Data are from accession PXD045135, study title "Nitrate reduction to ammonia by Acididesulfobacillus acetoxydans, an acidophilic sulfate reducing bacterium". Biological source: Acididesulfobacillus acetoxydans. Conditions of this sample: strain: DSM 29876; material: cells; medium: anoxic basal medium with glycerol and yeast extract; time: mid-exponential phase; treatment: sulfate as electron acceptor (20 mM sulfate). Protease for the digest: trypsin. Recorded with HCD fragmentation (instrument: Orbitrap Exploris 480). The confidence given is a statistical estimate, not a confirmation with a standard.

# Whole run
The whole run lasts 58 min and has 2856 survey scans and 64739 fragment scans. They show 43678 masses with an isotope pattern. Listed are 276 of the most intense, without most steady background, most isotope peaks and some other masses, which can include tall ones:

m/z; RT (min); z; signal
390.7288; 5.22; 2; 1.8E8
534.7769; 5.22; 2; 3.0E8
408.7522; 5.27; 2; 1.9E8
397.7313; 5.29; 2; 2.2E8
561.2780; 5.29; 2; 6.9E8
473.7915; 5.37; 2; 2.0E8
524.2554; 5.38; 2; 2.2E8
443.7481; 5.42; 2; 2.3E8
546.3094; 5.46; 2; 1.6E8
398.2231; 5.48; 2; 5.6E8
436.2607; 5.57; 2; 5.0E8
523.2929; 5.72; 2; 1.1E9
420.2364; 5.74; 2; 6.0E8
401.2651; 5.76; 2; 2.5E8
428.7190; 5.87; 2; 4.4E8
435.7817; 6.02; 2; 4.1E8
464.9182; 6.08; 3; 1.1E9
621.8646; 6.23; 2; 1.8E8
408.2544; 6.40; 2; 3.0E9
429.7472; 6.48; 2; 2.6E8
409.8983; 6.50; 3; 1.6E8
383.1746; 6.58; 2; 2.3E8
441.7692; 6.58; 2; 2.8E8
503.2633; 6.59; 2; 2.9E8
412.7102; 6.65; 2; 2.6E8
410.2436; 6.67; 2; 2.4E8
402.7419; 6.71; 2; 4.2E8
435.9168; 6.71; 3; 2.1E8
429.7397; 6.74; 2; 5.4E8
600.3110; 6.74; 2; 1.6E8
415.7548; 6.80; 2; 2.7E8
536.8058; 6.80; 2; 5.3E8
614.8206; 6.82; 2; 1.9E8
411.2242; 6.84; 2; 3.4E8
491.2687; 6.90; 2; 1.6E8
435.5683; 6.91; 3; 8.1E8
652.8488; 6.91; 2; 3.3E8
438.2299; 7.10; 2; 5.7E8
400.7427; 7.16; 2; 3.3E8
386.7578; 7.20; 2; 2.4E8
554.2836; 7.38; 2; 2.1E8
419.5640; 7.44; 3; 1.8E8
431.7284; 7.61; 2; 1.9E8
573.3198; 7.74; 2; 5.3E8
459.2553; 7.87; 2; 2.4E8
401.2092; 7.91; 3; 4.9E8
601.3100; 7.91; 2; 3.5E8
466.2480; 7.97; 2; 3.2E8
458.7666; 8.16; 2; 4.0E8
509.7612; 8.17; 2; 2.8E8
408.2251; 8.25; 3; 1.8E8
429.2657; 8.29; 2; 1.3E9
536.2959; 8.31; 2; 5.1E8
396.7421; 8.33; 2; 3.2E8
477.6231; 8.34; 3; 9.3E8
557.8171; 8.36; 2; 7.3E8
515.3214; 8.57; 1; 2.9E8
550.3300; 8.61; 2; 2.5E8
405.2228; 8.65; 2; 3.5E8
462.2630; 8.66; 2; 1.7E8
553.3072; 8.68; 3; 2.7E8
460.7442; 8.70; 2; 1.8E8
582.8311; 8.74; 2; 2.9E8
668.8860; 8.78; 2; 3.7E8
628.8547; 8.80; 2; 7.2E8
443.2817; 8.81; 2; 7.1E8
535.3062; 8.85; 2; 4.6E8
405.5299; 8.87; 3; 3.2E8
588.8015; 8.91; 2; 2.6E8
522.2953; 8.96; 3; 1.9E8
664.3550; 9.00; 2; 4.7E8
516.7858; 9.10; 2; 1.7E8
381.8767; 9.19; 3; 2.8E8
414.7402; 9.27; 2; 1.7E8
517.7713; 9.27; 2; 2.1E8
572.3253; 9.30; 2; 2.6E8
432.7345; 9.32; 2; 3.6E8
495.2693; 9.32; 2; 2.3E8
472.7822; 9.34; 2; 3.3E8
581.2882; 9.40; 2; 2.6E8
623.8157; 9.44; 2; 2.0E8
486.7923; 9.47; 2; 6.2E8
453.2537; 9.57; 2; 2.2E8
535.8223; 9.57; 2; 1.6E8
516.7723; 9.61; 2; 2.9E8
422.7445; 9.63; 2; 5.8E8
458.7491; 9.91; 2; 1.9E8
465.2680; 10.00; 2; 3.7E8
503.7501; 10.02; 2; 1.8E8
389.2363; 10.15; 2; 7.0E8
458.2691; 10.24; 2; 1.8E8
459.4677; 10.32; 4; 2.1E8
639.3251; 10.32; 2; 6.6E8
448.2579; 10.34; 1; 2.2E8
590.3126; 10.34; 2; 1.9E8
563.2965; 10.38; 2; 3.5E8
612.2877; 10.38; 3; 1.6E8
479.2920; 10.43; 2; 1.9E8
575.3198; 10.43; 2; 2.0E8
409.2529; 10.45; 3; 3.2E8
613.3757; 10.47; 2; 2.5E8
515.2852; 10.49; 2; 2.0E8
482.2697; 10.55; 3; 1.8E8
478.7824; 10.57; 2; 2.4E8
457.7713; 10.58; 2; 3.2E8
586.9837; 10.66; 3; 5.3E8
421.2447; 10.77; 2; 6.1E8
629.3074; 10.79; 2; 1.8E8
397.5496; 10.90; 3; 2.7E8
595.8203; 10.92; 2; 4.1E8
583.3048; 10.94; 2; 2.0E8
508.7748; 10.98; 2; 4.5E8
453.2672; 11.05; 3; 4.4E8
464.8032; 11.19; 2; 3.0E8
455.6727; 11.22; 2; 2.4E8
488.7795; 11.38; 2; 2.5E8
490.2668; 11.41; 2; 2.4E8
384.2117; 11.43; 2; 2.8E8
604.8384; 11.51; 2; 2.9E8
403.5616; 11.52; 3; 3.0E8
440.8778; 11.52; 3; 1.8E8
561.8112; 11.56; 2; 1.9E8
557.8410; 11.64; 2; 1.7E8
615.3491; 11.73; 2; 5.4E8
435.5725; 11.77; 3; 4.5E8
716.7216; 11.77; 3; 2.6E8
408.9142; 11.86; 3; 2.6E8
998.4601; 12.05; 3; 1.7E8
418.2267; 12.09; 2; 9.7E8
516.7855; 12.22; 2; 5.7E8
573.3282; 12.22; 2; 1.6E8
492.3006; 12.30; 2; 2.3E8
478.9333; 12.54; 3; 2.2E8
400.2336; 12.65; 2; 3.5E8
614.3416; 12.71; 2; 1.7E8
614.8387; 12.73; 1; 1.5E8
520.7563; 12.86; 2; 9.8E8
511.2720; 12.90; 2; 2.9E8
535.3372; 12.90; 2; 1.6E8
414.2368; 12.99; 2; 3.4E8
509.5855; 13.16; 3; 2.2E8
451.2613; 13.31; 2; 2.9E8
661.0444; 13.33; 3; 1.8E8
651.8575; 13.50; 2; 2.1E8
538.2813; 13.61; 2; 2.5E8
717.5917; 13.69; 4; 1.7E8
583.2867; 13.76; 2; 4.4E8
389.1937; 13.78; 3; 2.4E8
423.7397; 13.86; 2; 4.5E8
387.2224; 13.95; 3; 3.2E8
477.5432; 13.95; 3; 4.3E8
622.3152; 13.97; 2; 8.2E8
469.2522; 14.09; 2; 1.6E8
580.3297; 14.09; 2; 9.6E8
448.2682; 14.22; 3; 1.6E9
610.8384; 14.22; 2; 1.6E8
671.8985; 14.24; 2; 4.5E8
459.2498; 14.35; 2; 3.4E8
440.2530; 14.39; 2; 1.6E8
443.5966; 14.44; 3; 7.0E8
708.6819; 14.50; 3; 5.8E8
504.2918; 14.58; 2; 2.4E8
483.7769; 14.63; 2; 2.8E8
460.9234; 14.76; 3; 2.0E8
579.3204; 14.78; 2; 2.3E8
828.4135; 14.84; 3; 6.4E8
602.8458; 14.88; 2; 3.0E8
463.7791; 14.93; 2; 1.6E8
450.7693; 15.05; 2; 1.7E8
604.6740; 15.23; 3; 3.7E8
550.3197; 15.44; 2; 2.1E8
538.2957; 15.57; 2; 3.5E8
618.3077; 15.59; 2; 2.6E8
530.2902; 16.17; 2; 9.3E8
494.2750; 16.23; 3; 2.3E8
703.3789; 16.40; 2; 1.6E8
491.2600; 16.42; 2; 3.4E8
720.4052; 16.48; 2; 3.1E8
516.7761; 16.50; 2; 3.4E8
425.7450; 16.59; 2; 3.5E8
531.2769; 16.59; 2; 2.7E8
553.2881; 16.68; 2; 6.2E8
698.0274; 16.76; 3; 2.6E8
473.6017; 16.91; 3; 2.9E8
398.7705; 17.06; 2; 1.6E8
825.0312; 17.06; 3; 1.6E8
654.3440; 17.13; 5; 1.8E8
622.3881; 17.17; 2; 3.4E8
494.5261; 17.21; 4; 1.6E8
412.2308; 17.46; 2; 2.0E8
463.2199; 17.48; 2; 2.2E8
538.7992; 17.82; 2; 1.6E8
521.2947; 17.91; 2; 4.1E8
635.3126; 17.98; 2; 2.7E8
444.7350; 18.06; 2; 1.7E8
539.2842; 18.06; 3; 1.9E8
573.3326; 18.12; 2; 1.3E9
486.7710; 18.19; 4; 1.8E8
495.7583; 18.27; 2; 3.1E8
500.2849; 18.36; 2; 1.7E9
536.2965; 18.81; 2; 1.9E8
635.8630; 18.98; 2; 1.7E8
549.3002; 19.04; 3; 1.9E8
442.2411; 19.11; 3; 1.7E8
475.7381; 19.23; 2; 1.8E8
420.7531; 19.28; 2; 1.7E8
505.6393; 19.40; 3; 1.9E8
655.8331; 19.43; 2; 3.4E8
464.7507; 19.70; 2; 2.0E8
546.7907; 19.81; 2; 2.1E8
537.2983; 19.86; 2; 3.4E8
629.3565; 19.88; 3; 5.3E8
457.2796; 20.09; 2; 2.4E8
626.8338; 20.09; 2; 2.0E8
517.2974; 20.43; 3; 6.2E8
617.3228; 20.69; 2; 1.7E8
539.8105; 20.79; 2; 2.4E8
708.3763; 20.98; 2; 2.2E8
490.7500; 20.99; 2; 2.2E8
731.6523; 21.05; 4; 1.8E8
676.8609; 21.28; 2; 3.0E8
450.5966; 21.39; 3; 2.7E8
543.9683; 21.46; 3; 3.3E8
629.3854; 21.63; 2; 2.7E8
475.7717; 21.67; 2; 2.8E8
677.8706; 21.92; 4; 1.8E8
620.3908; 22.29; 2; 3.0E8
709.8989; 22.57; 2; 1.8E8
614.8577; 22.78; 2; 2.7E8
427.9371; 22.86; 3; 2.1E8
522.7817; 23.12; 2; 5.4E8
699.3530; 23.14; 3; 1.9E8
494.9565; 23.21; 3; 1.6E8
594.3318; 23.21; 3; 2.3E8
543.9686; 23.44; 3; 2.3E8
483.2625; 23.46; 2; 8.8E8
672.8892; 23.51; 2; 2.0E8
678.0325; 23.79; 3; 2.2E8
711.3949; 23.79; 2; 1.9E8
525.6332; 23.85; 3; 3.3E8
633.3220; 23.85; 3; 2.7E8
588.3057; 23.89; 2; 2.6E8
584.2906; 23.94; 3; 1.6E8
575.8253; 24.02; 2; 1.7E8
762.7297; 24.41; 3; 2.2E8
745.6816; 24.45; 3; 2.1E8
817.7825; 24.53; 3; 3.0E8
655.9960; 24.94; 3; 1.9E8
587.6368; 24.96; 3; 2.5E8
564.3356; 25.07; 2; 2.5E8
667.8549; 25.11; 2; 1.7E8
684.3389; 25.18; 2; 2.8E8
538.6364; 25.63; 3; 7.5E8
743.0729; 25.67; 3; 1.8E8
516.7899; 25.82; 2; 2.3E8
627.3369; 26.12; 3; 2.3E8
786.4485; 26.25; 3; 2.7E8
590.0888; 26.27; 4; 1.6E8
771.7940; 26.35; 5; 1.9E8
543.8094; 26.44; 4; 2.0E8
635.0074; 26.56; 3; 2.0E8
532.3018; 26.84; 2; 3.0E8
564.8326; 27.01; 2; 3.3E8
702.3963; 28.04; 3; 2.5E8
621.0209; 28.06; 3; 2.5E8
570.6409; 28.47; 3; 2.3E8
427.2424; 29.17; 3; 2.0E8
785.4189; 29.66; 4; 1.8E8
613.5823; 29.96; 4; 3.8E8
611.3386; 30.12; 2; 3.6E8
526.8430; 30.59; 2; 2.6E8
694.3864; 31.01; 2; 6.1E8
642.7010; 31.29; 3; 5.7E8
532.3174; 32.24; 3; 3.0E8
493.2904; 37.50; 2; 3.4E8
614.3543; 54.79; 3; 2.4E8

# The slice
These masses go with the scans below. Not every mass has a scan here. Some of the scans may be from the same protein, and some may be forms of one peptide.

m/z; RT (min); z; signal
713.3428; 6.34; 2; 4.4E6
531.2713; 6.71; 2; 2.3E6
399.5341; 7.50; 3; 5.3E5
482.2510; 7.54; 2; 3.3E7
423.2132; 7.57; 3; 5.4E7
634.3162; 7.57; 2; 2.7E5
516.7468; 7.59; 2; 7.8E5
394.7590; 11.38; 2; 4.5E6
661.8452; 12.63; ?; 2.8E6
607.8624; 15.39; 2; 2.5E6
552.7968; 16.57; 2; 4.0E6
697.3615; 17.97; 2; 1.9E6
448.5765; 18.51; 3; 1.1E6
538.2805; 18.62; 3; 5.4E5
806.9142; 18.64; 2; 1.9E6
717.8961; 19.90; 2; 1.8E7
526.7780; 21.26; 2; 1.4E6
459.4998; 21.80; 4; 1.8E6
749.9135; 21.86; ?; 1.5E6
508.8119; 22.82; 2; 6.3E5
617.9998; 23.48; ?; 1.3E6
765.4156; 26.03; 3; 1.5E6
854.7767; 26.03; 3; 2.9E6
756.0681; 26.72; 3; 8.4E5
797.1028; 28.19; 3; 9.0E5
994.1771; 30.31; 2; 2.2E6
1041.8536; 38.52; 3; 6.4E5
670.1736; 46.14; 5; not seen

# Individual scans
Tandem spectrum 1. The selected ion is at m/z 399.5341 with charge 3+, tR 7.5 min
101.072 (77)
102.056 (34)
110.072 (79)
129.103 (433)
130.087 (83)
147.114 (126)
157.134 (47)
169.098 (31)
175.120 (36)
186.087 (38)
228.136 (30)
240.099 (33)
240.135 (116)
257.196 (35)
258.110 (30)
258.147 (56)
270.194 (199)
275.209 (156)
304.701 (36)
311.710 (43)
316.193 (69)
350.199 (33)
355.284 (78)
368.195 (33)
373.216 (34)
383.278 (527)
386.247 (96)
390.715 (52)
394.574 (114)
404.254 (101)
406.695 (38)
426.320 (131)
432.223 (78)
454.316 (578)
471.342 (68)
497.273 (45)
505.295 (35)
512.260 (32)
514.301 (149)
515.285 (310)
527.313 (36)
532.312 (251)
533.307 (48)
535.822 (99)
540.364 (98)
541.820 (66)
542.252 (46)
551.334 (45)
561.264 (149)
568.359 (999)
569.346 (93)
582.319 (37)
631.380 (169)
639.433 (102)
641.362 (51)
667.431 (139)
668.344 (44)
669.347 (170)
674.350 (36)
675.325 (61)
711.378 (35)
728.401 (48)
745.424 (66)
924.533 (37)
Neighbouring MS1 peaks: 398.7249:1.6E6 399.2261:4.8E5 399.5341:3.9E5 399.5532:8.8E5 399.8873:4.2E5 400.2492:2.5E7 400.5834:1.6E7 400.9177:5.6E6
Ions assigned:
175.120	y_1 +R
512.260	y_4 +AEH
675.325	y_5 +Y
406.695	y_6^2 +H
542.252	y_9^2 +AEA
157.134	a_2
102.056	E immonium
110.072	H immonium
Candidate peptides: {"LAEAHYAEHR": "likely, 65%", "DYHVMFGLSK": "long shot, 5%"}
Source protein: Nucleoside diphosphate kinase (ndk, A0A8S0X3A2), if the peptide is right

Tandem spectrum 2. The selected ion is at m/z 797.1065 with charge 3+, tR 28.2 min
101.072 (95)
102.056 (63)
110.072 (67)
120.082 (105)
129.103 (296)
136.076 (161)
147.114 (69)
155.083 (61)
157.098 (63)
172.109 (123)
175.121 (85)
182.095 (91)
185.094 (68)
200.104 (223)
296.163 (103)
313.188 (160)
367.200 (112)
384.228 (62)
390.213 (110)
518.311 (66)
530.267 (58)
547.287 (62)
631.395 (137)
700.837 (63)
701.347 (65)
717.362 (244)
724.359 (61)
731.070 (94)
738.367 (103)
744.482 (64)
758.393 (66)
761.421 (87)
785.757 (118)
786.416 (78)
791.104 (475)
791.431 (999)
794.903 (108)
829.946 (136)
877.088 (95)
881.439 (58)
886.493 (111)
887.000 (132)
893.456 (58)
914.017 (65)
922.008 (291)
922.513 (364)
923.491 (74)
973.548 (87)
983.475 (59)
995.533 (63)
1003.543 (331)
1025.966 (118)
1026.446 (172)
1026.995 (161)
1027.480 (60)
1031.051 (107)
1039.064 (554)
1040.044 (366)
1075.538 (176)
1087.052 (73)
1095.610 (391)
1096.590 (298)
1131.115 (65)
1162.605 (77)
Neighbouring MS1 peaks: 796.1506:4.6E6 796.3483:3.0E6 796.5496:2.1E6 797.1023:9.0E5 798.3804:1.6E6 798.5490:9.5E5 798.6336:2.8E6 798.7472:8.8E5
Ions assigned:
175.121	y_1 +R
390.213	y_4 +GTG
518.311	y_5 +K
631.395	y_6 +L
744.482	y_7 +I
973.548	y_9 +ND
829.946	y_15^2
886.493	y_16^2 +L
922.008	y_17^2 +A
1003.543	y_18^2 +Y
1039.064	y_19^2 +A
1095.610	y_20^2 +I
1131.115	y_21^2 +A
200.104	b_2 +QA
313.188	b_3 +I
384.228	b_4 +A
547.287	b_5 +Y
182.095	b_2-H2O
296.163	b_3-NH3
367.200	b_4-NH3
530.267	b_5-NH3
101.072	a_1
172.109	a_2
791.104	prec-H2O^3
791.431	prec-NH3^3
136.076	Y immonium
887.000	y_16^2 13C
922.513	y_17^2 13C
Candidate peptides: {"QAIAYALNRQGMVNDILKGTGR": "near certain, 99%"}
Source protein: Oligopeptide-binding protein AppA (DEACI_0156, A0A8S0X2W0)

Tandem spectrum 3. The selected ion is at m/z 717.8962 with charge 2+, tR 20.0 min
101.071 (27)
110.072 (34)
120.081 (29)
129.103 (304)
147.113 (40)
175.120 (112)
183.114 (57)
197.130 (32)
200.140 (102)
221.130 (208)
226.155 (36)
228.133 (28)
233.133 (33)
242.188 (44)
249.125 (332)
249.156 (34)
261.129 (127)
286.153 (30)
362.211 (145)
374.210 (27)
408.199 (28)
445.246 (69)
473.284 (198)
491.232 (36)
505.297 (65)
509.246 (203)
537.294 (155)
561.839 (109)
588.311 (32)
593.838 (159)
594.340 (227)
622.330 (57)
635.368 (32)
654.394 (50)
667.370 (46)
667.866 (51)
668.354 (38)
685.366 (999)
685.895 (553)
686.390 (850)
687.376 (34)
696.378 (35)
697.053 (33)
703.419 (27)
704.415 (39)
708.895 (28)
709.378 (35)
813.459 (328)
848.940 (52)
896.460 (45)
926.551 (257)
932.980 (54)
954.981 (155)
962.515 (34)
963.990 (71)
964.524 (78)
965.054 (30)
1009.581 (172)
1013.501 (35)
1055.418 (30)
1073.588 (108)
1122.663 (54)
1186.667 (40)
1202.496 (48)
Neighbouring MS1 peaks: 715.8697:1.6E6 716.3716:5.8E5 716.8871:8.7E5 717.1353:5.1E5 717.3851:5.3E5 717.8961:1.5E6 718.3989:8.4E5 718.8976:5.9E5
Ions assigned:
175.120	y_1 +R
473.284	y_4 +AVQ
588.311	y_5 +D
685.366	y_6 +P
813.459	y_7 +K
926.551	y_8 +L
1073.588	y_9 +M(ox)
537.294	y_9^2
1186.667	y_10 +I
593.838	y_10^2
667.370	y_11^2 +F
249.125	b_2 +TF
362.211	b_3 +I
509.246	b_4 +M(ox)
622.330	b_5 +L
962.515	b_8 +KPD
286.153	y_2-NH3
1009.581	y_9-CH4SO
505.297	y_9-CH4SO^2
1122.663	y_10-CH4SO
561.839	y_10-CH4SO^2
635.368	y_11-CH4SO^2
445.246	b_4-CH4SO
491.232	b_4-H2O
221.130	a_2
685.895	prec-CH4SO^2
708.895	prec-H2O^2
709.378	prec-NH3^2
200.140	int VQ-CO
226.155	int KP
228.133	int VQ
233.133	int IM(ox)-CO
242.188	int LK
261.129	int IM(ox)
374.210	int IM(ox)L
408.199	int FIM(ox)
101.071	Q immonium
120.081	F immonium
594.340	y_10^2 13C
667.866	y_11^2 13C
Candidate peptides: {"TFIM(ox)LKPDAVQR": "near certain, 99%"}
Source protein: Nucleoside diphosphate kinase (ndk, A0A8S0X3A2)

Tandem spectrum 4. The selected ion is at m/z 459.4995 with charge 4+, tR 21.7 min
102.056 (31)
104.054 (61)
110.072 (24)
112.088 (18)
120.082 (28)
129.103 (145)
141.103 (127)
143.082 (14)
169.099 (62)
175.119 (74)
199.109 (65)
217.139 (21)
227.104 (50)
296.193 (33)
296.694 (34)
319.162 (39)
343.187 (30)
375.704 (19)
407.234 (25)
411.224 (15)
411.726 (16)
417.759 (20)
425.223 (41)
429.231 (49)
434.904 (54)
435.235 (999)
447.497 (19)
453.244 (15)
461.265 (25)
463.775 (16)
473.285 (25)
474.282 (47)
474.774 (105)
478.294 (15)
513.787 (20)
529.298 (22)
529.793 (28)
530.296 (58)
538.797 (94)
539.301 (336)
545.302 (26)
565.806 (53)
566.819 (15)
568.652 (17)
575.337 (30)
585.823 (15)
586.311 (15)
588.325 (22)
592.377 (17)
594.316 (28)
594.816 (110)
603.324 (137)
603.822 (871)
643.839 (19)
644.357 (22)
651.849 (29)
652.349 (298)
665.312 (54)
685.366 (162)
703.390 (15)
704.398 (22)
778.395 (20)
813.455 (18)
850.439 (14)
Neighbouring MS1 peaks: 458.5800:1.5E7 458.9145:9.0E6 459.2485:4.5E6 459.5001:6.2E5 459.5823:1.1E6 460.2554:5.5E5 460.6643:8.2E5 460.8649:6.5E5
Against scan 3, the neutral mass is about 400.19 Da heavier. Shared peaks include that scan's y_1, y_4, y_6 and y_7.
Ions assigned:
175.119	y_1 +R
473.285	y_4 +AVQ
685.366	y_6 +PD
343.187	y_6^2
813.455	y_7 +K
407.234	y_7^2
463.775	y_8^2 +L
529.298	y_9^2 +M
568.652	y_14^3
665.312	b_5
778.395	b_6 +I
102.056	E immonium
104.054	M immonium
112.088	R-NH3 immonium
120.082	F immonium
Candidate peptides: {"MERTFIMLKPDAVQR": "very likely, 90%"}
Source protein: Nucleoside diphosphate kinase (ndk, A0A8S0X3A2)

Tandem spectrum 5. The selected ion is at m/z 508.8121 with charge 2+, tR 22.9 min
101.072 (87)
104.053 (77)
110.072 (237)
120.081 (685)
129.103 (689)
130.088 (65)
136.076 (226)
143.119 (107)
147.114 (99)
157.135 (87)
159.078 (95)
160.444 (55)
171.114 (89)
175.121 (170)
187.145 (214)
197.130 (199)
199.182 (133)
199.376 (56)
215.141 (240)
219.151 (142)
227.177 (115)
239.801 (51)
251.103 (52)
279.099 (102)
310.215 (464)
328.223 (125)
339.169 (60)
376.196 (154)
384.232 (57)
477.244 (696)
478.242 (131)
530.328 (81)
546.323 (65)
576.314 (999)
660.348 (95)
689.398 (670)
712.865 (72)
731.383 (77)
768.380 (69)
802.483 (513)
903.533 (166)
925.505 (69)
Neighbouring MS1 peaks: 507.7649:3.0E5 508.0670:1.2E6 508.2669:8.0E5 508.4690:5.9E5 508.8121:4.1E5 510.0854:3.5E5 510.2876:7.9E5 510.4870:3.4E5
Ions assigned:
175.121	y_1 +R
376.196	y_4 +GGS
477.244	y_5 +T
576.314	y_6 +V
689.398	y_7 +L
802.483	y_8 +L
903.533	y_9 +T
215.141	b_2 +LT
328.223	b_3 +L
197.130	b_2-H2O
310.215	b_3-H2O
187.145	a_2
159.078	int TG
199.182	int LL-CO
227.177	int LL
Candidate peptides: {"LTLLVTGGSR": "near certain, 99%"}
Source protein: UDP-N-acetylglucosamine--N-acetylmuramyl-(pentapeptide) pyrophosphoryl-undecaprenol N-acetylglucosamine transferase (murG, A0A8S0W573)

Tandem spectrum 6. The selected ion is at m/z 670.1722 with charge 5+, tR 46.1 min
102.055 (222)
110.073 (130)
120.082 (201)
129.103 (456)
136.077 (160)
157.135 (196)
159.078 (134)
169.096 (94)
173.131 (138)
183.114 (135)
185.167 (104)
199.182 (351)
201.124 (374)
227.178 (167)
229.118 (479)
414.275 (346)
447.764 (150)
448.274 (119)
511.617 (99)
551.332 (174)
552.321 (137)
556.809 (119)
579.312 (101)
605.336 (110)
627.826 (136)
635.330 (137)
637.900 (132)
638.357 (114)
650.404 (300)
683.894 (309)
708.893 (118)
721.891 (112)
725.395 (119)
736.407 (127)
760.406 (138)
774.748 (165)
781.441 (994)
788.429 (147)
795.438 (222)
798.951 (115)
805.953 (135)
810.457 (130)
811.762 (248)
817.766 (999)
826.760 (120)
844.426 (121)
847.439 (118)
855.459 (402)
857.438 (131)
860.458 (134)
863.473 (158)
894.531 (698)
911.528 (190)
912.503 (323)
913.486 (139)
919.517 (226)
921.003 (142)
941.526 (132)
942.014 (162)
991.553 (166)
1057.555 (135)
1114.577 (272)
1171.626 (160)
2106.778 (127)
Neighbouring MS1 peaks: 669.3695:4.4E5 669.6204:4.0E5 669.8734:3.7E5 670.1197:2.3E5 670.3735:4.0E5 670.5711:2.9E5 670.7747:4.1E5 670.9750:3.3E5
Ions assigned: -
Candidate peptides: unidentified

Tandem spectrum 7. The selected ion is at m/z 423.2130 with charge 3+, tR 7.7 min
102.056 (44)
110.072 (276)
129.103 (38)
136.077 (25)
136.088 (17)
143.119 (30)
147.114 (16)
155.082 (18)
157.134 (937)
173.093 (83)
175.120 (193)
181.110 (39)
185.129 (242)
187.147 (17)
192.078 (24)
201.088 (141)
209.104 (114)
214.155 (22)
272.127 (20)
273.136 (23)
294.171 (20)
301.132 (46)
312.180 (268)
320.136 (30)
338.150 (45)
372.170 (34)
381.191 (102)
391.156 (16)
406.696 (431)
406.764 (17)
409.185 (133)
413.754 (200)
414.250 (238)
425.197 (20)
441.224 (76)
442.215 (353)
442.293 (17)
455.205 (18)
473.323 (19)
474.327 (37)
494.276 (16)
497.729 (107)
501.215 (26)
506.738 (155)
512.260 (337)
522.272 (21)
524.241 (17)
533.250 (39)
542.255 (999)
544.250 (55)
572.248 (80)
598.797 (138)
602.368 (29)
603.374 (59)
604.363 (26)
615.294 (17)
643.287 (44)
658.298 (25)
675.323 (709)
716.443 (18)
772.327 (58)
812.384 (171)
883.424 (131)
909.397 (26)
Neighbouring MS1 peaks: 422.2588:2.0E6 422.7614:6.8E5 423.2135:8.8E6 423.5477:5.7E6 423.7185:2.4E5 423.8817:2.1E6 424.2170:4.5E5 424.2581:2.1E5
Ions assigned:
175.120	y_1 +R
312.180	y_2 +H
441.224	y_3 +E
512.260	y_4 +A
675.323	y_5 +Y
812.384	y_6 +H
406.696	y_6^2
883.424	y_7 +A
442.215	y_7^2
506.738	y_8^2 +E
542.255	y_9^2 +A
598.797	y_10^2 +L
185.129	b_2 +AL
294.171	y_2-H2O
658.298	y_5-NH3
497.729	y_8-H2O^2
533.250	y_9-H2O^2
157.134	a_2
173.093	int AE-CO
181.110	int AH-CO
201.088	int AE
209.104	int AH
272.127	int AEA
273.136	int HY-CO
301.132	int HY
320.136	int EAH-H2O
338.150	int EAH
372.170	int AHY
409.185	int AEAH
501.215	int EAHY
102.056	E immonium
110.072	H immonium
136.077	Y immonium
Candidate peptides: {"ALAEAHYAEHR": "near certain, 99%"}
Source protein: Nucleoside diphosphate kinase (ndk, A0A8S0X3A2)

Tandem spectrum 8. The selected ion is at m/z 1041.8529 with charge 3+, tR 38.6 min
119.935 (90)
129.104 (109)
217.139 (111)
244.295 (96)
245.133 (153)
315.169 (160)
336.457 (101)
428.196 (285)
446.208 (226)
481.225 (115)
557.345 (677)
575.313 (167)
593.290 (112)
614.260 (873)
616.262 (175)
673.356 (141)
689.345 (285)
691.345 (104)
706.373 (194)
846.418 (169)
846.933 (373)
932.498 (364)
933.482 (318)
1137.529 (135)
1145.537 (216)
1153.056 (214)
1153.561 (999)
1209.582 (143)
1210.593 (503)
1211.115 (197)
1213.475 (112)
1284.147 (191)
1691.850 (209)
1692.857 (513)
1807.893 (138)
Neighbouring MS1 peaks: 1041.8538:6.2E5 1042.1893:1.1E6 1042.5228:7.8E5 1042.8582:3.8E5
Ions assigned:
557.345	y_5
932.498	y_8 +PYD
1209.582	y_10 +NY
1691.850	y_16
846.418	y_16^2
1153.056	y_22^2
245.133	b_2 +IM
446.208	b_4 +NS
706.373	b_6 +LF
129.104	y_1-H2O
428.196	b_4-H2O
689.345	b_6-NH3
217.139	a_2
315.169	int NSL
614.260	int PGSWAD
Candidate peptides: {"IMNSLFLPGSWADPGSAAVNYPYDPNKAK": "very likely, 90%"}
Source protein: Oligopeptide-binding protein AppA (DEACI_0156, A0A8S0X2W0)

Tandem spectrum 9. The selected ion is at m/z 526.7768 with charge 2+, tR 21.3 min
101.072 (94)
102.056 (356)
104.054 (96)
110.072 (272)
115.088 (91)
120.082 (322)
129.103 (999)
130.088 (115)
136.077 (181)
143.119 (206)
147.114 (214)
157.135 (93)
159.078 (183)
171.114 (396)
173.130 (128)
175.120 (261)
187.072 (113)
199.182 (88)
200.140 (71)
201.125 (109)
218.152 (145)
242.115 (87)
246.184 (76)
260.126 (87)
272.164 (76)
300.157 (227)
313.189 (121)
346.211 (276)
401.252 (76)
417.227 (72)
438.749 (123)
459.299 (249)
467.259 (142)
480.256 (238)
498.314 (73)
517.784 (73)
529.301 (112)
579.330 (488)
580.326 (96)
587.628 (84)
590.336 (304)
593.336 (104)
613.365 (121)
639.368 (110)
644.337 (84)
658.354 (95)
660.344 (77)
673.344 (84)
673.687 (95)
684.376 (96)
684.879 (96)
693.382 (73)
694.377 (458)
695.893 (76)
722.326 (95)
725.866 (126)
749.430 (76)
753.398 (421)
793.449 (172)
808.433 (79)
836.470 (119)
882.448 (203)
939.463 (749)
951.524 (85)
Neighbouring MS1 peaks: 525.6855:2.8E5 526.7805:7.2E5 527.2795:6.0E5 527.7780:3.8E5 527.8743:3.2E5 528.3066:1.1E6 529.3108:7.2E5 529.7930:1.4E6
Ions assigned:
147.114	y_1 +K
218.152	y_2 +A
346.211	y_4 +GA
459.299	y_5 +L
590.336	y_6 +M
753.398	y_7 +Y
882.448	y_8 +E
939.463	y_9 +G
171.114	b_2 +LG
300.157	b_3 +E
129.103	y_1-H2O
130.088	y_1-NH3
200.140	y_2-H2O
201.125	y_2-NH3
143.119	a_2
272.164	a_3
517.784	prec-H2O^2
313.189	int LGAA
102.056	E immonium
104.054	M immonium
136.077	Y immonium
Candidate peptides: {"LGEYMLGAAK": "near certain, 99%"}
Source protein: GTPase Era (era, A0A8S0W5U0)

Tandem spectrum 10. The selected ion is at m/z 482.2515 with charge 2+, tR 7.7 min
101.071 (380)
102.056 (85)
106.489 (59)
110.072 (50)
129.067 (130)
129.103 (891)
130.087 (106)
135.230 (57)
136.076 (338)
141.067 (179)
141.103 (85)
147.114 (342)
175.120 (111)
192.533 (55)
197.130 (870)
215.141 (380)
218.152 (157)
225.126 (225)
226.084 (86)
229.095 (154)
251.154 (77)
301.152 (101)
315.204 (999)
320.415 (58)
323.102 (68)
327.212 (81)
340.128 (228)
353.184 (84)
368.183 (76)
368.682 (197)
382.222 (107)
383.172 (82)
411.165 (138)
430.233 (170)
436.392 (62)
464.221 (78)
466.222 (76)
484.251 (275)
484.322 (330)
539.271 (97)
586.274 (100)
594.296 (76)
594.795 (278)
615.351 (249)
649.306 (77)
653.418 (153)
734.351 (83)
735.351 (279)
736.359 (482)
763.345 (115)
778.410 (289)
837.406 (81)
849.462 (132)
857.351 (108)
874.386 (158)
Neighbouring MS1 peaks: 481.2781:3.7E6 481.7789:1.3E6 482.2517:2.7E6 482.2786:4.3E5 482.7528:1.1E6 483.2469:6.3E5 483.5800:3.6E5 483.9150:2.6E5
Ions assigned:
147.114	y_1 +K
218.152	y_2 +A
315.204	y_3 +P
430.233	y_4 +D
615.351	y_6 +GK
778.410	y_7 +Y
849.462	y_8 +A
649.306	b_6
129.103	y_1-H2O
130.087	y_1-NH3
301.152	int GKD
464.221	int YGKD
136.076	Y immonium
Candidate peptides: {"NAYGKDPAK": "near certain, 99%"}
Source protein: Oligopeptide-binding protein AppA (DEACI_0156, A0A8S0X2W0)

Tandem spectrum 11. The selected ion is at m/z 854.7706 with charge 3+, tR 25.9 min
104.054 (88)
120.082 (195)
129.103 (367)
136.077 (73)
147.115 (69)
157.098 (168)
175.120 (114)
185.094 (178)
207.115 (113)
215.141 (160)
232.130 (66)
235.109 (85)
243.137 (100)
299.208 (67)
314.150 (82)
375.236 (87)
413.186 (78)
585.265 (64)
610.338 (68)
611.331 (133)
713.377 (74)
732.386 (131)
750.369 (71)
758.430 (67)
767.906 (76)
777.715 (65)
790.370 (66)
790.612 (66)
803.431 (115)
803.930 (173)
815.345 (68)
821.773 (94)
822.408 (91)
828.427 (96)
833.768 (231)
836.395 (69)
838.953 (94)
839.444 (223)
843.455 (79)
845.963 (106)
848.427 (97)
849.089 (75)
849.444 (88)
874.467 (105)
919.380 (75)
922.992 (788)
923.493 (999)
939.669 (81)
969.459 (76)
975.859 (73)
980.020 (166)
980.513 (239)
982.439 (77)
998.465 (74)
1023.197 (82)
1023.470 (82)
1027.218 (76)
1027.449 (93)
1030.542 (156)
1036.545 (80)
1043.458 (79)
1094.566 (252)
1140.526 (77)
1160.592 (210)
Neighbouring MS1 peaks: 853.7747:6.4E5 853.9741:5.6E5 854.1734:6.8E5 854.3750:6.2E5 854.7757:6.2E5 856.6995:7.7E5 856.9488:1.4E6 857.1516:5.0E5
Ions assigned:
175.120	y_1 +R
375.236	y_3 +IS
732.386	y_14^2
767.906	y_15^2 +A
803.431	y_16^2 +A
838.953	y_17^2 +A
874.467	y_18^2 +A
922.992	y_19^2 +P
980.020	y_20^2 +N
1030.542	y_21^2 +T
1094.566	y_23^2 +GA
243.137	b_2 +EL
1036.545	b_22^2
413.186	b_4-H2O
585.265	b_6-H2O
215.141	a_2
848.427	prec-H2O^3
104.054	M immonium
136.077	Y immonium
803.930	y_16^2 13C
923.493	y_19^2 13C
980.513	y_20^2 13C
Candidate peptides: {"ELMGATNPAAAAPGSVRGSYGIDISR at M+1": "very likely, 90%"}
Source protein: Nucleoside diphosphate kinase (ndk, A0A8S0X3A2)

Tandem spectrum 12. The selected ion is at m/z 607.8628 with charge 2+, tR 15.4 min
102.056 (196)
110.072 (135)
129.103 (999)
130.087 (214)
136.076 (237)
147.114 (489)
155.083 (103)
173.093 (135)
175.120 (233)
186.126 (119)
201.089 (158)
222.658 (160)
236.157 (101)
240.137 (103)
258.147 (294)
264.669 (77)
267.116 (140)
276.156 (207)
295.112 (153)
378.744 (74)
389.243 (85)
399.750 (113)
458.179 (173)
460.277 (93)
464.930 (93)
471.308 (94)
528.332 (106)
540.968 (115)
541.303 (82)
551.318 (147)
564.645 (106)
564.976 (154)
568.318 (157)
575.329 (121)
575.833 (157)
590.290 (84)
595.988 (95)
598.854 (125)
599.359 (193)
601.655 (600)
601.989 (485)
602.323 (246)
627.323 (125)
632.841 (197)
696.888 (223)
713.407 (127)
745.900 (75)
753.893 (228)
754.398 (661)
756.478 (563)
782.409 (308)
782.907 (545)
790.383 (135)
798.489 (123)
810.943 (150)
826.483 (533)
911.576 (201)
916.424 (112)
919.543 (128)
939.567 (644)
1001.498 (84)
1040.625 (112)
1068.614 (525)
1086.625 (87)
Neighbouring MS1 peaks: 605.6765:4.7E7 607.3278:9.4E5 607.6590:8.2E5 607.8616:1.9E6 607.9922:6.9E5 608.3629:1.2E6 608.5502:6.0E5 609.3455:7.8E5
Ions assigned:
147.114	y_1 +K
276.156	y_2 +E
389.243	y_3 +L
551.318	y_10^2
713.407	b_7
826.483	b_8 +L
939.567	b_9 +L
1068.614	b_10 +E
129.103	y_1-H2O
130.087	y_1-NH3
258.147	y_2-H2O
798.489	a_8
911.576	a_9
598.854	prec-H2O^2
102.056	E immonium
Candidate peptides: {"LGVARESLLEK": "near certain, 99%"}
Source protein: HD/PDEase domain protein (DEACI_0302, A0A8S0XAC0)
Probable second peptide in the scan: RLENGGYVESHWETGDAGPAKR (4+, m/z 608.05): y_1 175.120, y_4 471.308, y_5 528.332, b_6 627.323, b_7 790.383

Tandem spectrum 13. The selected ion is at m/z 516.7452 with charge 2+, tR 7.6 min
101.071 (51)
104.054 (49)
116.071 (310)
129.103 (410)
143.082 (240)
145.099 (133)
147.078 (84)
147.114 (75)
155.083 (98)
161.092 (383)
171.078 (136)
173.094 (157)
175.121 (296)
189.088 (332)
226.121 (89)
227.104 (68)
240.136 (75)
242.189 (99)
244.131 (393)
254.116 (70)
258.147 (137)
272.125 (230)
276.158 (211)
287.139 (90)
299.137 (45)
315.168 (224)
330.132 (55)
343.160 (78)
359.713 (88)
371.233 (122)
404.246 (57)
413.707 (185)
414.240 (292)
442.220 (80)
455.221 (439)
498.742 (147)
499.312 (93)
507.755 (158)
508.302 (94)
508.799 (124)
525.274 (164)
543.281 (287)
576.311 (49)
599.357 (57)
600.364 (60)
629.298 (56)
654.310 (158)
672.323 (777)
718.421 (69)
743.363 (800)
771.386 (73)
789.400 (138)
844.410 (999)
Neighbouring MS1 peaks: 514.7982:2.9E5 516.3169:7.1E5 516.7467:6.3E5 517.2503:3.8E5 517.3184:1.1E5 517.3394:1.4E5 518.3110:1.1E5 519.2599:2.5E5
Ions assigned: -
Candidate peptides: no confident match

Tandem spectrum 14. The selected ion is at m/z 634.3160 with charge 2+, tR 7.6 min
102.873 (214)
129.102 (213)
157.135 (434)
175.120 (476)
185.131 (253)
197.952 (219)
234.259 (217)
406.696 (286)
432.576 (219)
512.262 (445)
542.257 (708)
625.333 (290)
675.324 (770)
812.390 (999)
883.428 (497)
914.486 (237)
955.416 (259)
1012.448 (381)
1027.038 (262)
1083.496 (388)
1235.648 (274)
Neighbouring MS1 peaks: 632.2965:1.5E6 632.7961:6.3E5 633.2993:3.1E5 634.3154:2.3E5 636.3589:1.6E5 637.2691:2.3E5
Same neutral mass as scan 7, at another charge and at about the same time. The peaks in common include scan 7's b_2, y_1, y_4, y_5, y_6, y_6^2, y_7 and y_9^2.
Ions assigned:
175.120	y_1 +R
512.262	y_4 +AEH
675.324	y_5 +Y
812.390	y_6 +H
406.696	y_6^2
883.428	y_7 +A
1012.448	y_8 +E
1083.496	y_9 +A
542.257	y_9^2
185.131	b_2 +AL
157.135	a_2
Candidate peptides: {"ALAEAHYAEHR": "near certain, 99%"}
Source protein: Nucleoside diphosphate kinase (ndk, A0A8S0X3A2)

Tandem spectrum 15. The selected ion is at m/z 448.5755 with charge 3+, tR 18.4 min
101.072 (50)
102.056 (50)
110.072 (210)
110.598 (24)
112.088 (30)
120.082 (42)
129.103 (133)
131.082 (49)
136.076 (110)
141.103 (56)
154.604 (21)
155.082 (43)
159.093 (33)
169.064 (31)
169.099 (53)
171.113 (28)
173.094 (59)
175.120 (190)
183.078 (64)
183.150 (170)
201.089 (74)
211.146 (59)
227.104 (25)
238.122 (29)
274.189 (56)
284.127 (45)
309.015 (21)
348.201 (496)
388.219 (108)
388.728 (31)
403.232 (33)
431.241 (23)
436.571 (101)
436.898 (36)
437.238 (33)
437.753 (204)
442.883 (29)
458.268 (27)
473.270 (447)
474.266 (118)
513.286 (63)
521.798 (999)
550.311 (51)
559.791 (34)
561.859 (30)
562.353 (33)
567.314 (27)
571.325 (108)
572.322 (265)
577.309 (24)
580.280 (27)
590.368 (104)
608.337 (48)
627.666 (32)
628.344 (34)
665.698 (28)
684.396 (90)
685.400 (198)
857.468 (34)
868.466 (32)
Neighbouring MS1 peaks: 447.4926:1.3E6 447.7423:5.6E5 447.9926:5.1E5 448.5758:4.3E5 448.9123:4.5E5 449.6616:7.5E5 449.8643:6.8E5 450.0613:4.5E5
Ions assigned:
175.120	y_1 +R
388.219	y_6^2
437.753	y_7^2 +V
473.270	y_8^2 +A
521.798	y_9^2 +P
348.201	y_9^3
572.322	y_10^2 +T
201.089	b_2 +EA
857.468	y_7-NH3
513.286	y_9-NH3^2
183.078	b_2-H2O
284.127	b_3-H2O
102.056	a_1
173.094	a_2
141.103	int PA-CO
169.099	int PA
171.113	int AV
112.088	R-NH3 immonium
Candidate peptides: {"EATPAVMARLER": "near certain, 99%"}
Source protein: Arginine repressor (argR, A0A8S0W3Y6)

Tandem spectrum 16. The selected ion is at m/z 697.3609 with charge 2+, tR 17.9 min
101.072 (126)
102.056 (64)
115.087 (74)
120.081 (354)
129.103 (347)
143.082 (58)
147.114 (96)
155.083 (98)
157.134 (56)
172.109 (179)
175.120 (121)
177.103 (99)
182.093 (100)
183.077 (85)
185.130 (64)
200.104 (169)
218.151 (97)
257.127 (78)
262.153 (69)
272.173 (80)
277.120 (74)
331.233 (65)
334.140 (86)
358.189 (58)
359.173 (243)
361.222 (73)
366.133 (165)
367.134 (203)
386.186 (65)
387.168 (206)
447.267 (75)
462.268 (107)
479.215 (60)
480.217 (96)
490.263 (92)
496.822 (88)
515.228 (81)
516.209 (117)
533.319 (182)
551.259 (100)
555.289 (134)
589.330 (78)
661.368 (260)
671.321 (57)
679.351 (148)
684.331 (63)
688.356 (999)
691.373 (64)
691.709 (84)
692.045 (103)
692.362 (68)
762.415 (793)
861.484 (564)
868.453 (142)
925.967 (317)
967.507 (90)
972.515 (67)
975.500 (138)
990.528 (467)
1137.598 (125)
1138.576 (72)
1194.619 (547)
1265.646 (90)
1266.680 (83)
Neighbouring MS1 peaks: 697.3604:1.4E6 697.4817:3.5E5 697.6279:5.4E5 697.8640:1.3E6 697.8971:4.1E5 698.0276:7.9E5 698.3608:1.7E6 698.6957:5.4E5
Ions assigned:
175.120	y_1 +R
262.153	y_2 +S
361.222	y_3 +V
462.268	y_4 +T
661.368	y_6 +QA
762.415	y_7 +T
861.484	y_8 +V
990.528	y_9 +E
1137.598	y_10 +F
1194.619	y_11 +G
1265.646	y_12 +A
200.104	b_2 +QA
257.127	b_3 +G
972.515	y_9-H2O
182.093	b_2-H2O
183.077	b_2-NH3
386.186	b_4-H2O
387.168	b_4-NH3
515.228	b_5-H2O
516.209	b_5-NH3
101.072	a_1
172.109	a_2
688.356	prec-H2O^2
277.120	int FE
334.140	int GFE
102.056	E immonium
120.081	F immonium
Candidate peptides: {"QAGFEVTQATVSR": "near certain, 99%"}
Source protein: Arginine repressor (argR, A0A8S0W3Y6)

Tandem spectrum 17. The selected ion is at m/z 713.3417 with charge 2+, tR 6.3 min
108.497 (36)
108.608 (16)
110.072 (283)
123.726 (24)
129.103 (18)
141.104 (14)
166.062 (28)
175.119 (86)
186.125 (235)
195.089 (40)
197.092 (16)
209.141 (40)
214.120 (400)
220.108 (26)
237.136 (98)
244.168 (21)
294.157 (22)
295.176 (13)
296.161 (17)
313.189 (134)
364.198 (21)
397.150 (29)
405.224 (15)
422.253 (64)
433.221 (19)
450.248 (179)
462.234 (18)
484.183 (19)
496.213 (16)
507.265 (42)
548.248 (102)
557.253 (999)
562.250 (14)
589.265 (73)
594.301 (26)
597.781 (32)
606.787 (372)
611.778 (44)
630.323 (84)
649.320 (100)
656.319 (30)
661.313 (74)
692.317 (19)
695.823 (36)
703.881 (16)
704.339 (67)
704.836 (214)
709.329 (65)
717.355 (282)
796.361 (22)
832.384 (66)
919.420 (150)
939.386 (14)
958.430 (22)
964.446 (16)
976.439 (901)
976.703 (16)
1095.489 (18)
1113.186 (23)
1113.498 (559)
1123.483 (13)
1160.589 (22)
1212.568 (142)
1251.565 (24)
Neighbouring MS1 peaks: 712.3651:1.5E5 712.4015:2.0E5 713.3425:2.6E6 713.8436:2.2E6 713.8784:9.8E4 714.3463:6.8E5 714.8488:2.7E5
Ions assigned:
175.119	y_1 +R
462.234	y_4 +SAE
630.323	y_6 +PA
717.355	y_7 +S
832.384	y_8 +D
919.420	y_9 +S
976.439	y_10 +G
1113.498	y_11 +H
557.253	y_11^2
1212.568	y_12 +V
606.787	y_12^2
656.319	y_13^2 +V
214.120	b_2 +NV
313.189	b_3 +V
450.248	b_4 +H
507.265	b_5 +G
594.301	b_6 +S
709.329	b_7 +D
796.361	b_8 +S
964.446	b_10 +PA
1251.565	b_13 +SAE
958.430	y_10-H2O
1095.489	y_11-H2O
548.248	y_11-H2O^2
597.781	y_12-H2O^2
197.092	b_2-NH3
295.176	b_3-H2O
296.161	b_3-NH3
433.221	b_4-NH3
186.125	a_2
422.253	a_4
704.339	prec-H2O^2
704.836	prec-NH3^2
195.089	int HG
209.141	int VH-CO
237.136	int VH
294.157	int VHG
397.150	int HGSD
110.072	H immonium
Candidate peptides: {"NVVHGSDSPASAER": "near certain, 99%"}
Source protein: Nucleoside diphosphate kinase (ndk, A0A8S0X3A2)

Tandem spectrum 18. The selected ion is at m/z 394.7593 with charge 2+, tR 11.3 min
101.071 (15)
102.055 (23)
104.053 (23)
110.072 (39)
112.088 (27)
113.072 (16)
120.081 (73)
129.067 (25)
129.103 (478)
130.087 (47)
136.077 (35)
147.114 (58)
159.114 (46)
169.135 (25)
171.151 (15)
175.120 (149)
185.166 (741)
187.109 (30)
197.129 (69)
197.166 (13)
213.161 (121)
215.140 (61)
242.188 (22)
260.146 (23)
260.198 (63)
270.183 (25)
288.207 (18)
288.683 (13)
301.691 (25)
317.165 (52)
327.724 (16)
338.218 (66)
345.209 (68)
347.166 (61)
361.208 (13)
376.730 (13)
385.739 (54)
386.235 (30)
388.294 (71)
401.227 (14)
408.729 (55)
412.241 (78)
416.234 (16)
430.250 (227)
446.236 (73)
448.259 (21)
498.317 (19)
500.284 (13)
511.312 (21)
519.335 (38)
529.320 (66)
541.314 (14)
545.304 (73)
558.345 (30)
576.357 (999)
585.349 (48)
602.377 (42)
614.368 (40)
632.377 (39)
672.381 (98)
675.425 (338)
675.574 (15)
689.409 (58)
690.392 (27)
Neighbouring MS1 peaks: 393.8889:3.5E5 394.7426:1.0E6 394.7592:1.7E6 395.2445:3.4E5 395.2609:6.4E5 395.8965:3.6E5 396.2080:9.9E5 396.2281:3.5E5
Ions assigned:
147.114	y_1 +K
260.198	y_2 +L
388.294	y_3 +K
519.335	y_4 +M
576.357	y_5 +G
288.683	y_5^2
675.425	y_6 +V
338.218	y_6^2
213.161	b_2 +LV
270.183	b_3 +G
401.227	b_4 +M
529.320	b_5 +K
129.103	y_1-H2O
130.087	y_1-NH3
511.312	b_5-H2O
185.166	a_2
242.188	a_3
260.146	int MK
317.165	int GMK
416.234	int VGMK
430.250	int GMKL
104.053	M immonium
Candidate peptides: {"LVGMKLK": "near certain, 99%"}
Source protein: Nucleoside diphosphate kinase (ndk, A0A8S0X3A2)

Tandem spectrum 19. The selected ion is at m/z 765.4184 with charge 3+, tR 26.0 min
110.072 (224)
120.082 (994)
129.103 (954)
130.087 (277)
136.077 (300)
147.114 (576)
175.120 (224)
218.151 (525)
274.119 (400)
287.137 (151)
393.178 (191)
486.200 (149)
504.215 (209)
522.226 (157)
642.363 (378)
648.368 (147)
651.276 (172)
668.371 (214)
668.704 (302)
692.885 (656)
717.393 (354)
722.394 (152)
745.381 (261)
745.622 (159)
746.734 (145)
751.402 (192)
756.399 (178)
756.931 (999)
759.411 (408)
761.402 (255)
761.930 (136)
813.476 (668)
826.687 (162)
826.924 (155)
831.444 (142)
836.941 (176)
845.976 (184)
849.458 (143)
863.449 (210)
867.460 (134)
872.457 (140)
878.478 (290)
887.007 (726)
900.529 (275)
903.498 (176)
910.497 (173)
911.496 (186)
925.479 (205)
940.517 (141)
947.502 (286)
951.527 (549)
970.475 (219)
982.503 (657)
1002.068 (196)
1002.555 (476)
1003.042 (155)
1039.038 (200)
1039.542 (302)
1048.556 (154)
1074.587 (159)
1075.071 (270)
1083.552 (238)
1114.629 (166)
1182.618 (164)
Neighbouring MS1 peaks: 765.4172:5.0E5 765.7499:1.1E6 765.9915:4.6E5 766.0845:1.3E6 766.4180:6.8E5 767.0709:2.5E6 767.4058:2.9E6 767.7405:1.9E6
Ions assigned:
147.114	y_1 +K
218.151	y_2 +A
642.363	y_12^2
692.885	y_13^2 +T
756.931	y_14^2 +K
813.476	y_15^2 +I
887.007	y_16^2 +F
951.527	y_17^2 +E
1002.068	y_18^2 +T
668.371	y_18^3
717.393	y_19^3 +F
393.178	b_4
522.226	b_5 +E
925.479	b_17^2
982.503	b_18^2 +N
1039.038	b_19^2 +I
129.103	y_1-H2O
130.087	y_1-NH3
274.119	b_3-H2O
504.215	b_5-H2O
651.276	b_6-H2O
759.411	prec-H2O^3
120.082	F immonium
668.704	y_18^3 13C
1039.542	b_19^2 13C
Candidate peptides: {"GSFTEFIKTPDRGQVSVNIAK": "near certain, 99%"}
Source protein: NAD dependent epimerase/dehydratase family (DEACI_2086, A0A8S0WI76)

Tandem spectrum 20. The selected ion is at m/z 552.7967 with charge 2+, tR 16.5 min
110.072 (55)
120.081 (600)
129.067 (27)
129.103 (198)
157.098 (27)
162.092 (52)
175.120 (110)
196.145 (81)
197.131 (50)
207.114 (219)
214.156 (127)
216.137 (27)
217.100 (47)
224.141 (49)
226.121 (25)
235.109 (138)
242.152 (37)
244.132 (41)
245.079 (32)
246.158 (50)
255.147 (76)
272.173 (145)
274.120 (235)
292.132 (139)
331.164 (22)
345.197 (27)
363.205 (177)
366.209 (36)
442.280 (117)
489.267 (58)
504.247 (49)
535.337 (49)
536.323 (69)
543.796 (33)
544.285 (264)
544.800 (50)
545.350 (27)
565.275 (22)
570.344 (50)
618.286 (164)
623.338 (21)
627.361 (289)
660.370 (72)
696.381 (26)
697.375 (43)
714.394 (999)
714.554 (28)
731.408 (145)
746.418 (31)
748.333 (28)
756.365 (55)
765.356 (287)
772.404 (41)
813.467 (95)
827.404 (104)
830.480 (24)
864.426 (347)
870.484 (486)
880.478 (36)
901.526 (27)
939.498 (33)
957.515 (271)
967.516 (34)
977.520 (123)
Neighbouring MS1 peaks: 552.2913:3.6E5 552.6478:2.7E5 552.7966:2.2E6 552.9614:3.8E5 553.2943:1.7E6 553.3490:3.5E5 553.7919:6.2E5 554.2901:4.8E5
Ions assigned:
175.120	y_1 +R
272.173	y_2 +P
442.280	y_4 +GL
570.344	y_5 +Q
627.361	y_6 +G
714.394	y_7 +S
813.467	y_8 +V
870.484	y_9 +G
957.515	y_10 +S
235.109	b_2 +FS
292.132	b_3 +G
255.147	y_2-NH3
696.381	y_7-H2O
939.498	y_10-H2O
217.100	b_2-H2O
274.120	b_3-H2O
207.114	a_2
543.796	prec-H2O^2
544.285	prec-NH3^2
129.103	int GV-CO
157.098	int GV
226.121	int SGV-H2O
244.132	int SGV
331.164	int SGVS
120.081	F immonium
Candidate peptides: {"FSGVSGQGLPR": "near certain, 99%"}
Source protein: UDP-N-acetylglucosamine--N-acetylmuramyl-(pentapeptide) pyrophosphoryl-undecaprenol N-acetylglucosamine transferase (murG, A0A8S0W573)
Probable second peptide in the scan: QIVFNEEAR (2+, m/z 553.29): b_2 242.152, y_2 246.158, y_4 504.247, y_5 618.286, y_6 765.356, y_7 864.426

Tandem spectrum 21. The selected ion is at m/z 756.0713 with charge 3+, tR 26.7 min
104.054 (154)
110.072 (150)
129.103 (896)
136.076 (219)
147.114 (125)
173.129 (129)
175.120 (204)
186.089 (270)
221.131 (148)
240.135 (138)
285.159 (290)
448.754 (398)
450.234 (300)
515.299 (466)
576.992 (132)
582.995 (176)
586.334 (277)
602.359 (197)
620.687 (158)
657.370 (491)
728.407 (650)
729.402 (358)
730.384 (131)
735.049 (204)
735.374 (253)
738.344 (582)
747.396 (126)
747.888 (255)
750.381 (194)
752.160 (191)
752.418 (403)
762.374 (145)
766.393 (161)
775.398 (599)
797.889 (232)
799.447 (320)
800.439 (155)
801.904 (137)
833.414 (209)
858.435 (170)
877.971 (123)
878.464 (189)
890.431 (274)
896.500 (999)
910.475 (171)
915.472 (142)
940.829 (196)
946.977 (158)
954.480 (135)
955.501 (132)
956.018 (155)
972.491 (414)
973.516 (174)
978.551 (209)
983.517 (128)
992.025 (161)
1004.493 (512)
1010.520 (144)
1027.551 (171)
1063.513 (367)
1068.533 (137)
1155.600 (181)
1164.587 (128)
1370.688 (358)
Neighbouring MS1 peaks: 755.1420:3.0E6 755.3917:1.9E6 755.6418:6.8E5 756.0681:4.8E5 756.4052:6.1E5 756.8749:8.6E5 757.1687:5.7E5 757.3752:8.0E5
Ions assigned:
175.120	y_1 +R
515.299	y_5
586.334	y_6 +A
657.370	y_7 +A
728.407	y_8 +A
799.447	y_9 +A
186.089	b_2 +NA
285.159	b_3 +V
896.500	b_9
448.754	b_9^2
1027.551	b_10 +M
1155.600	b_12 +GA
1370.688	b_14 +TN
766.393	b_8-NH3
1010.520	b_10-NH3
240.135	int PAA
104.054	M immonium
Candidate peptides: {"NAVAAARELMGATNPAAAAPGSVR": "near certain, 99%"}
Source protein: Nucleoside diphosphate kinase (ndk, A0A8S0X3A2)

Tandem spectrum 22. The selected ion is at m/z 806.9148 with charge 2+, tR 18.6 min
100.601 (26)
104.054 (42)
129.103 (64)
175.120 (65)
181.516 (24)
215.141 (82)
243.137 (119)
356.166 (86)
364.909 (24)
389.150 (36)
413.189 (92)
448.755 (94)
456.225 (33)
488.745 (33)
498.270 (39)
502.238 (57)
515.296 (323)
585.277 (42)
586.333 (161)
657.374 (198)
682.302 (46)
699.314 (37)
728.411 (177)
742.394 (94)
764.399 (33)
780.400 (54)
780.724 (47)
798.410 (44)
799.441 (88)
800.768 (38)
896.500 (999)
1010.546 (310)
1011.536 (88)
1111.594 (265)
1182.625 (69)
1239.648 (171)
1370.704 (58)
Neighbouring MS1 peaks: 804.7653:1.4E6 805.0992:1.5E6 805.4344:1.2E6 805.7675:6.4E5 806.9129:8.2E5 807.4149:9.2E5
Relative to scan 21, this peptide measures about 653.38 Da lighter. Shared peaks include that scan's y_1, y_5, y_6, y_7, y_8 and y_9.
Ions assigned:
175.120	y_1 +R
515.296	y_5
586.333	y_6 +A
657.374	y_7 +A
728.411	y_8 +A
799.441	y_9 +A
896.500	y_10 +P
448.755	y_10^2
1010.546	y_11 +N
1111.594	y_12 +T
1182.625	y_13 +A
1239.648	y_14 +G
1370.704	y_15 +M
742.394	y_16^2 +L
243.137	b_2 +EL
502.238	b_5 +MGA
498.270	y_5-NH3
356.166	b_3-H2O
413.189	b_4-H2O
585.277	b_6-H2O
699.314	b_7-H2O
215.141	a_2
798.410	prec-NH3^2
104.054	M immonium
Candidate peptides: {"ELMGATNPAAAAPGSVR": "near certain, 99%"}
Source protein: Nucleoside diphosphate kinase (ndk, A0A8S0X3A2)

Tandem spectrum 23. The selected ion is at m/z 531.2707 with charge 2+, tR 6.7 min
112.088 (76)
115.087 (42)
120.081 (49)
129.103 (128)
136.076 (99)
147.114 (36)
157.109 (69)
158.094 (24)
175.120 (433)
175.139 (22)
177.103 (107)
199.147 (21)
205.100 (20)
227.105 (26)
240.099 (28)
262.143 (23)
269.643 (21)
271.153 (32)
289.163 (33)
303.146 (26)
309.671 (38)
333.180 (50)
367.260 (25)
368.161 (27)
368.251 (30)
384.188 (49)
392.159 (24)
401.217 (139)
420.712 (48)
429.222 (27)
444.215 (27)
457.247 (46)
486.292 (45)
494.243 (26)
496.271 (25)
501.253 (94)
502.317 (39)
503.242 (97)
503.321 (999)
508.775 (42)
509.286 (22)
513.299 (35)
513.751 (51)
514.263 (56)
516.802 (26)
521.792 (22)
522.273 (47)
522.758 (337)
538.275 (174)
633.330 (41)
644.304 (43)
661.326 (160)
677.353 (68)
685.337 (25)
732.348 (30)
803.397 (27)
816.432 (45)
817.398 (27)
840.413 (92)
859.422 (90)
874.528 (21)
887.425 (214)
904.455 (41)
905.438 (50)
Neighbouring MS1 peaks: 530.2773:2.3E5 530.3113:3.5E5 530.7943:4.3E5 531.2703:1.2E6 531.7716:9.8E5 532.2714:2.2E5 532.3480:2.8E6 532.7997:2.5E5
Ions assigned:
175.120	y_1 +R
401.217	y_3 +PE
538.275	y_4 +H
269.643	y_4^2
429.222	y_6^2 +YR
205.100	b_2 +GF
368.161	b_3 +Y
661.326	b_5 +RH
887.425	b_7 +PE
444.215	b_7^2
157.109	y_1-H2O
158.094	y_1-NH3
384.188	y_3-NH3
677.353	y_5-NH3
840.413	y_6-NH3
420.712	y_6-NH3^2
494.243	y_7-NH3^2
644.304	b_5-NH3
177.103	a_2
633.330	a_5
859.422	a_7
522.273	prec-H2O^2
522.758	prec-NH3^2
227.105	int PE
112.088	R-NH3 immonium
120.081	F immonium
136.076	Y immonium
Candidate peptides: {"GFYRHPER": "very likely, 95%"}
Source protein: Uncharacterized protein (DEACI_1332, A0A8S0Y2N3)

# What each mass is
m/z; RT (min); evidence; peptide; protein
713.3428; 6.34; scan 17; NVVHGSDSPASAER; ndk
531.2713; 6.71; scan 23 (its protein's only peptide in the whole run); GFYRHPER; Uncharacterized protein (A0A8S0Y2N3) (rests on one peptide)
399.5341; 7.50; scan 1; LAEAHYAEHR (uncertain); ndk, if the peptide is right
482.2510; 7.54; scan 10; NAYGKDPAK; Oligopeptide-binding protein AppA (A0A8S0X2W0)
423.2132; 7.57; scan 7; ALAEAHYAEHR; ndk
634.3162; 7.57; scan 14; ALAEAHYAEHR; ndk
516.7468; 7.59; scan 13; no label; -
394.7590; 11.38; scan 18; LVGMKLK; ndk
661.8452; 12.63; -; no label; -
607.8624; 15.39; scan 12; LGVARESLLEK; HD/PDEase domain protein (A0A8S0XAC0)
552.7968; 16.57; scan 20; FSGVSGQGLPR; murG
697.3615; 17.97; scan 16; QAGFEVTQATVSR; argR
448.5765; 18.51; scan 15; EATPAVMARLER; argR
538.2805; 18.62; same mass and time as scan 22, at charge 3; ELMGATNPAAAAPGSVR; ndk
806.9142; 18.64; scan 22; ELMGATNPAAAAPGSVR; ndk
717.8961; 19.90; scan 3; TFIM(ox)LKPDAVQR; ndk
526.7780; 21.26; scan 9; LGEYMLGAAK; era
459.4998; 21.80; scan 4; MERTFIMLKPDAVQR; ndk
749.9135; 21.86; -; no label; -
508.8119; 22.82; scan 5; LTLLVTGGSR; murG
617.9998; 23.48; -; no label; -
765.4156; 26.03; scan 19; GSFTEFIKTPDRGQVSVNIAK; NAD dependent epimerase/dehydratase family (A0A8S0WI76)
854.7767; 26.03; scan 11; ELMGATNPAAAAPGSVRGSYGIDISR at M+1; ndk
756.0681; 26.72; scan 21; NAVAAARELMGATNPAAAAPGSVR; ndk
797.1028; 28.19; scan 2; QAIAYALNRQGMVNDILKGTGR; Oligopeptide-binding protein AppA (A0A8S0X2W0)
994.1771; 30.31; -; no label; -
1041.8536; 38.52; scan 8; IMNSLFLPGSWADPGSAAVNYPYDPNKAK; Oligopeptide-binding protein AppA (A0A8S0X2W0)
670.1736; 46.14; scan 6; no label; -

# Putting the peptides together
- Scans 2, 8 and 10: 3 peptides of Oligopeptide-binding protein AppA (DEACI_0156, A0A8S0X2W0). These scans cover residues 201-209 and 321-371 of its 562 residues.
- Scans 3, 4, 7, 11, 14, 17, 18, 21 and 22: 8 peptides of Nucleoside diphosphate kinase (ndk, A0A8S0X3A2). These scans cover residues 1-15, 32-38, 43-53 and 79-125 of its 149 residues. Scan 1 may belong here too.
- Scans 5 and 20: 2 peptides of UDP-N-acetylglucosamine--N-acetylmuramyl-(pentapeptide) pyrophosphoryl-undecaprenol N-acetylglucosamine transferase (murG, A0A8S0W573). These scans cover residues 54-64 and 188-197 of its 369 residues.
- Scans 15 and 16: 2 peptides of Arginine repressor (argR, A0A8S0W3Y6). These scans cover residues 30-42 and 136-147 of its 150 residues.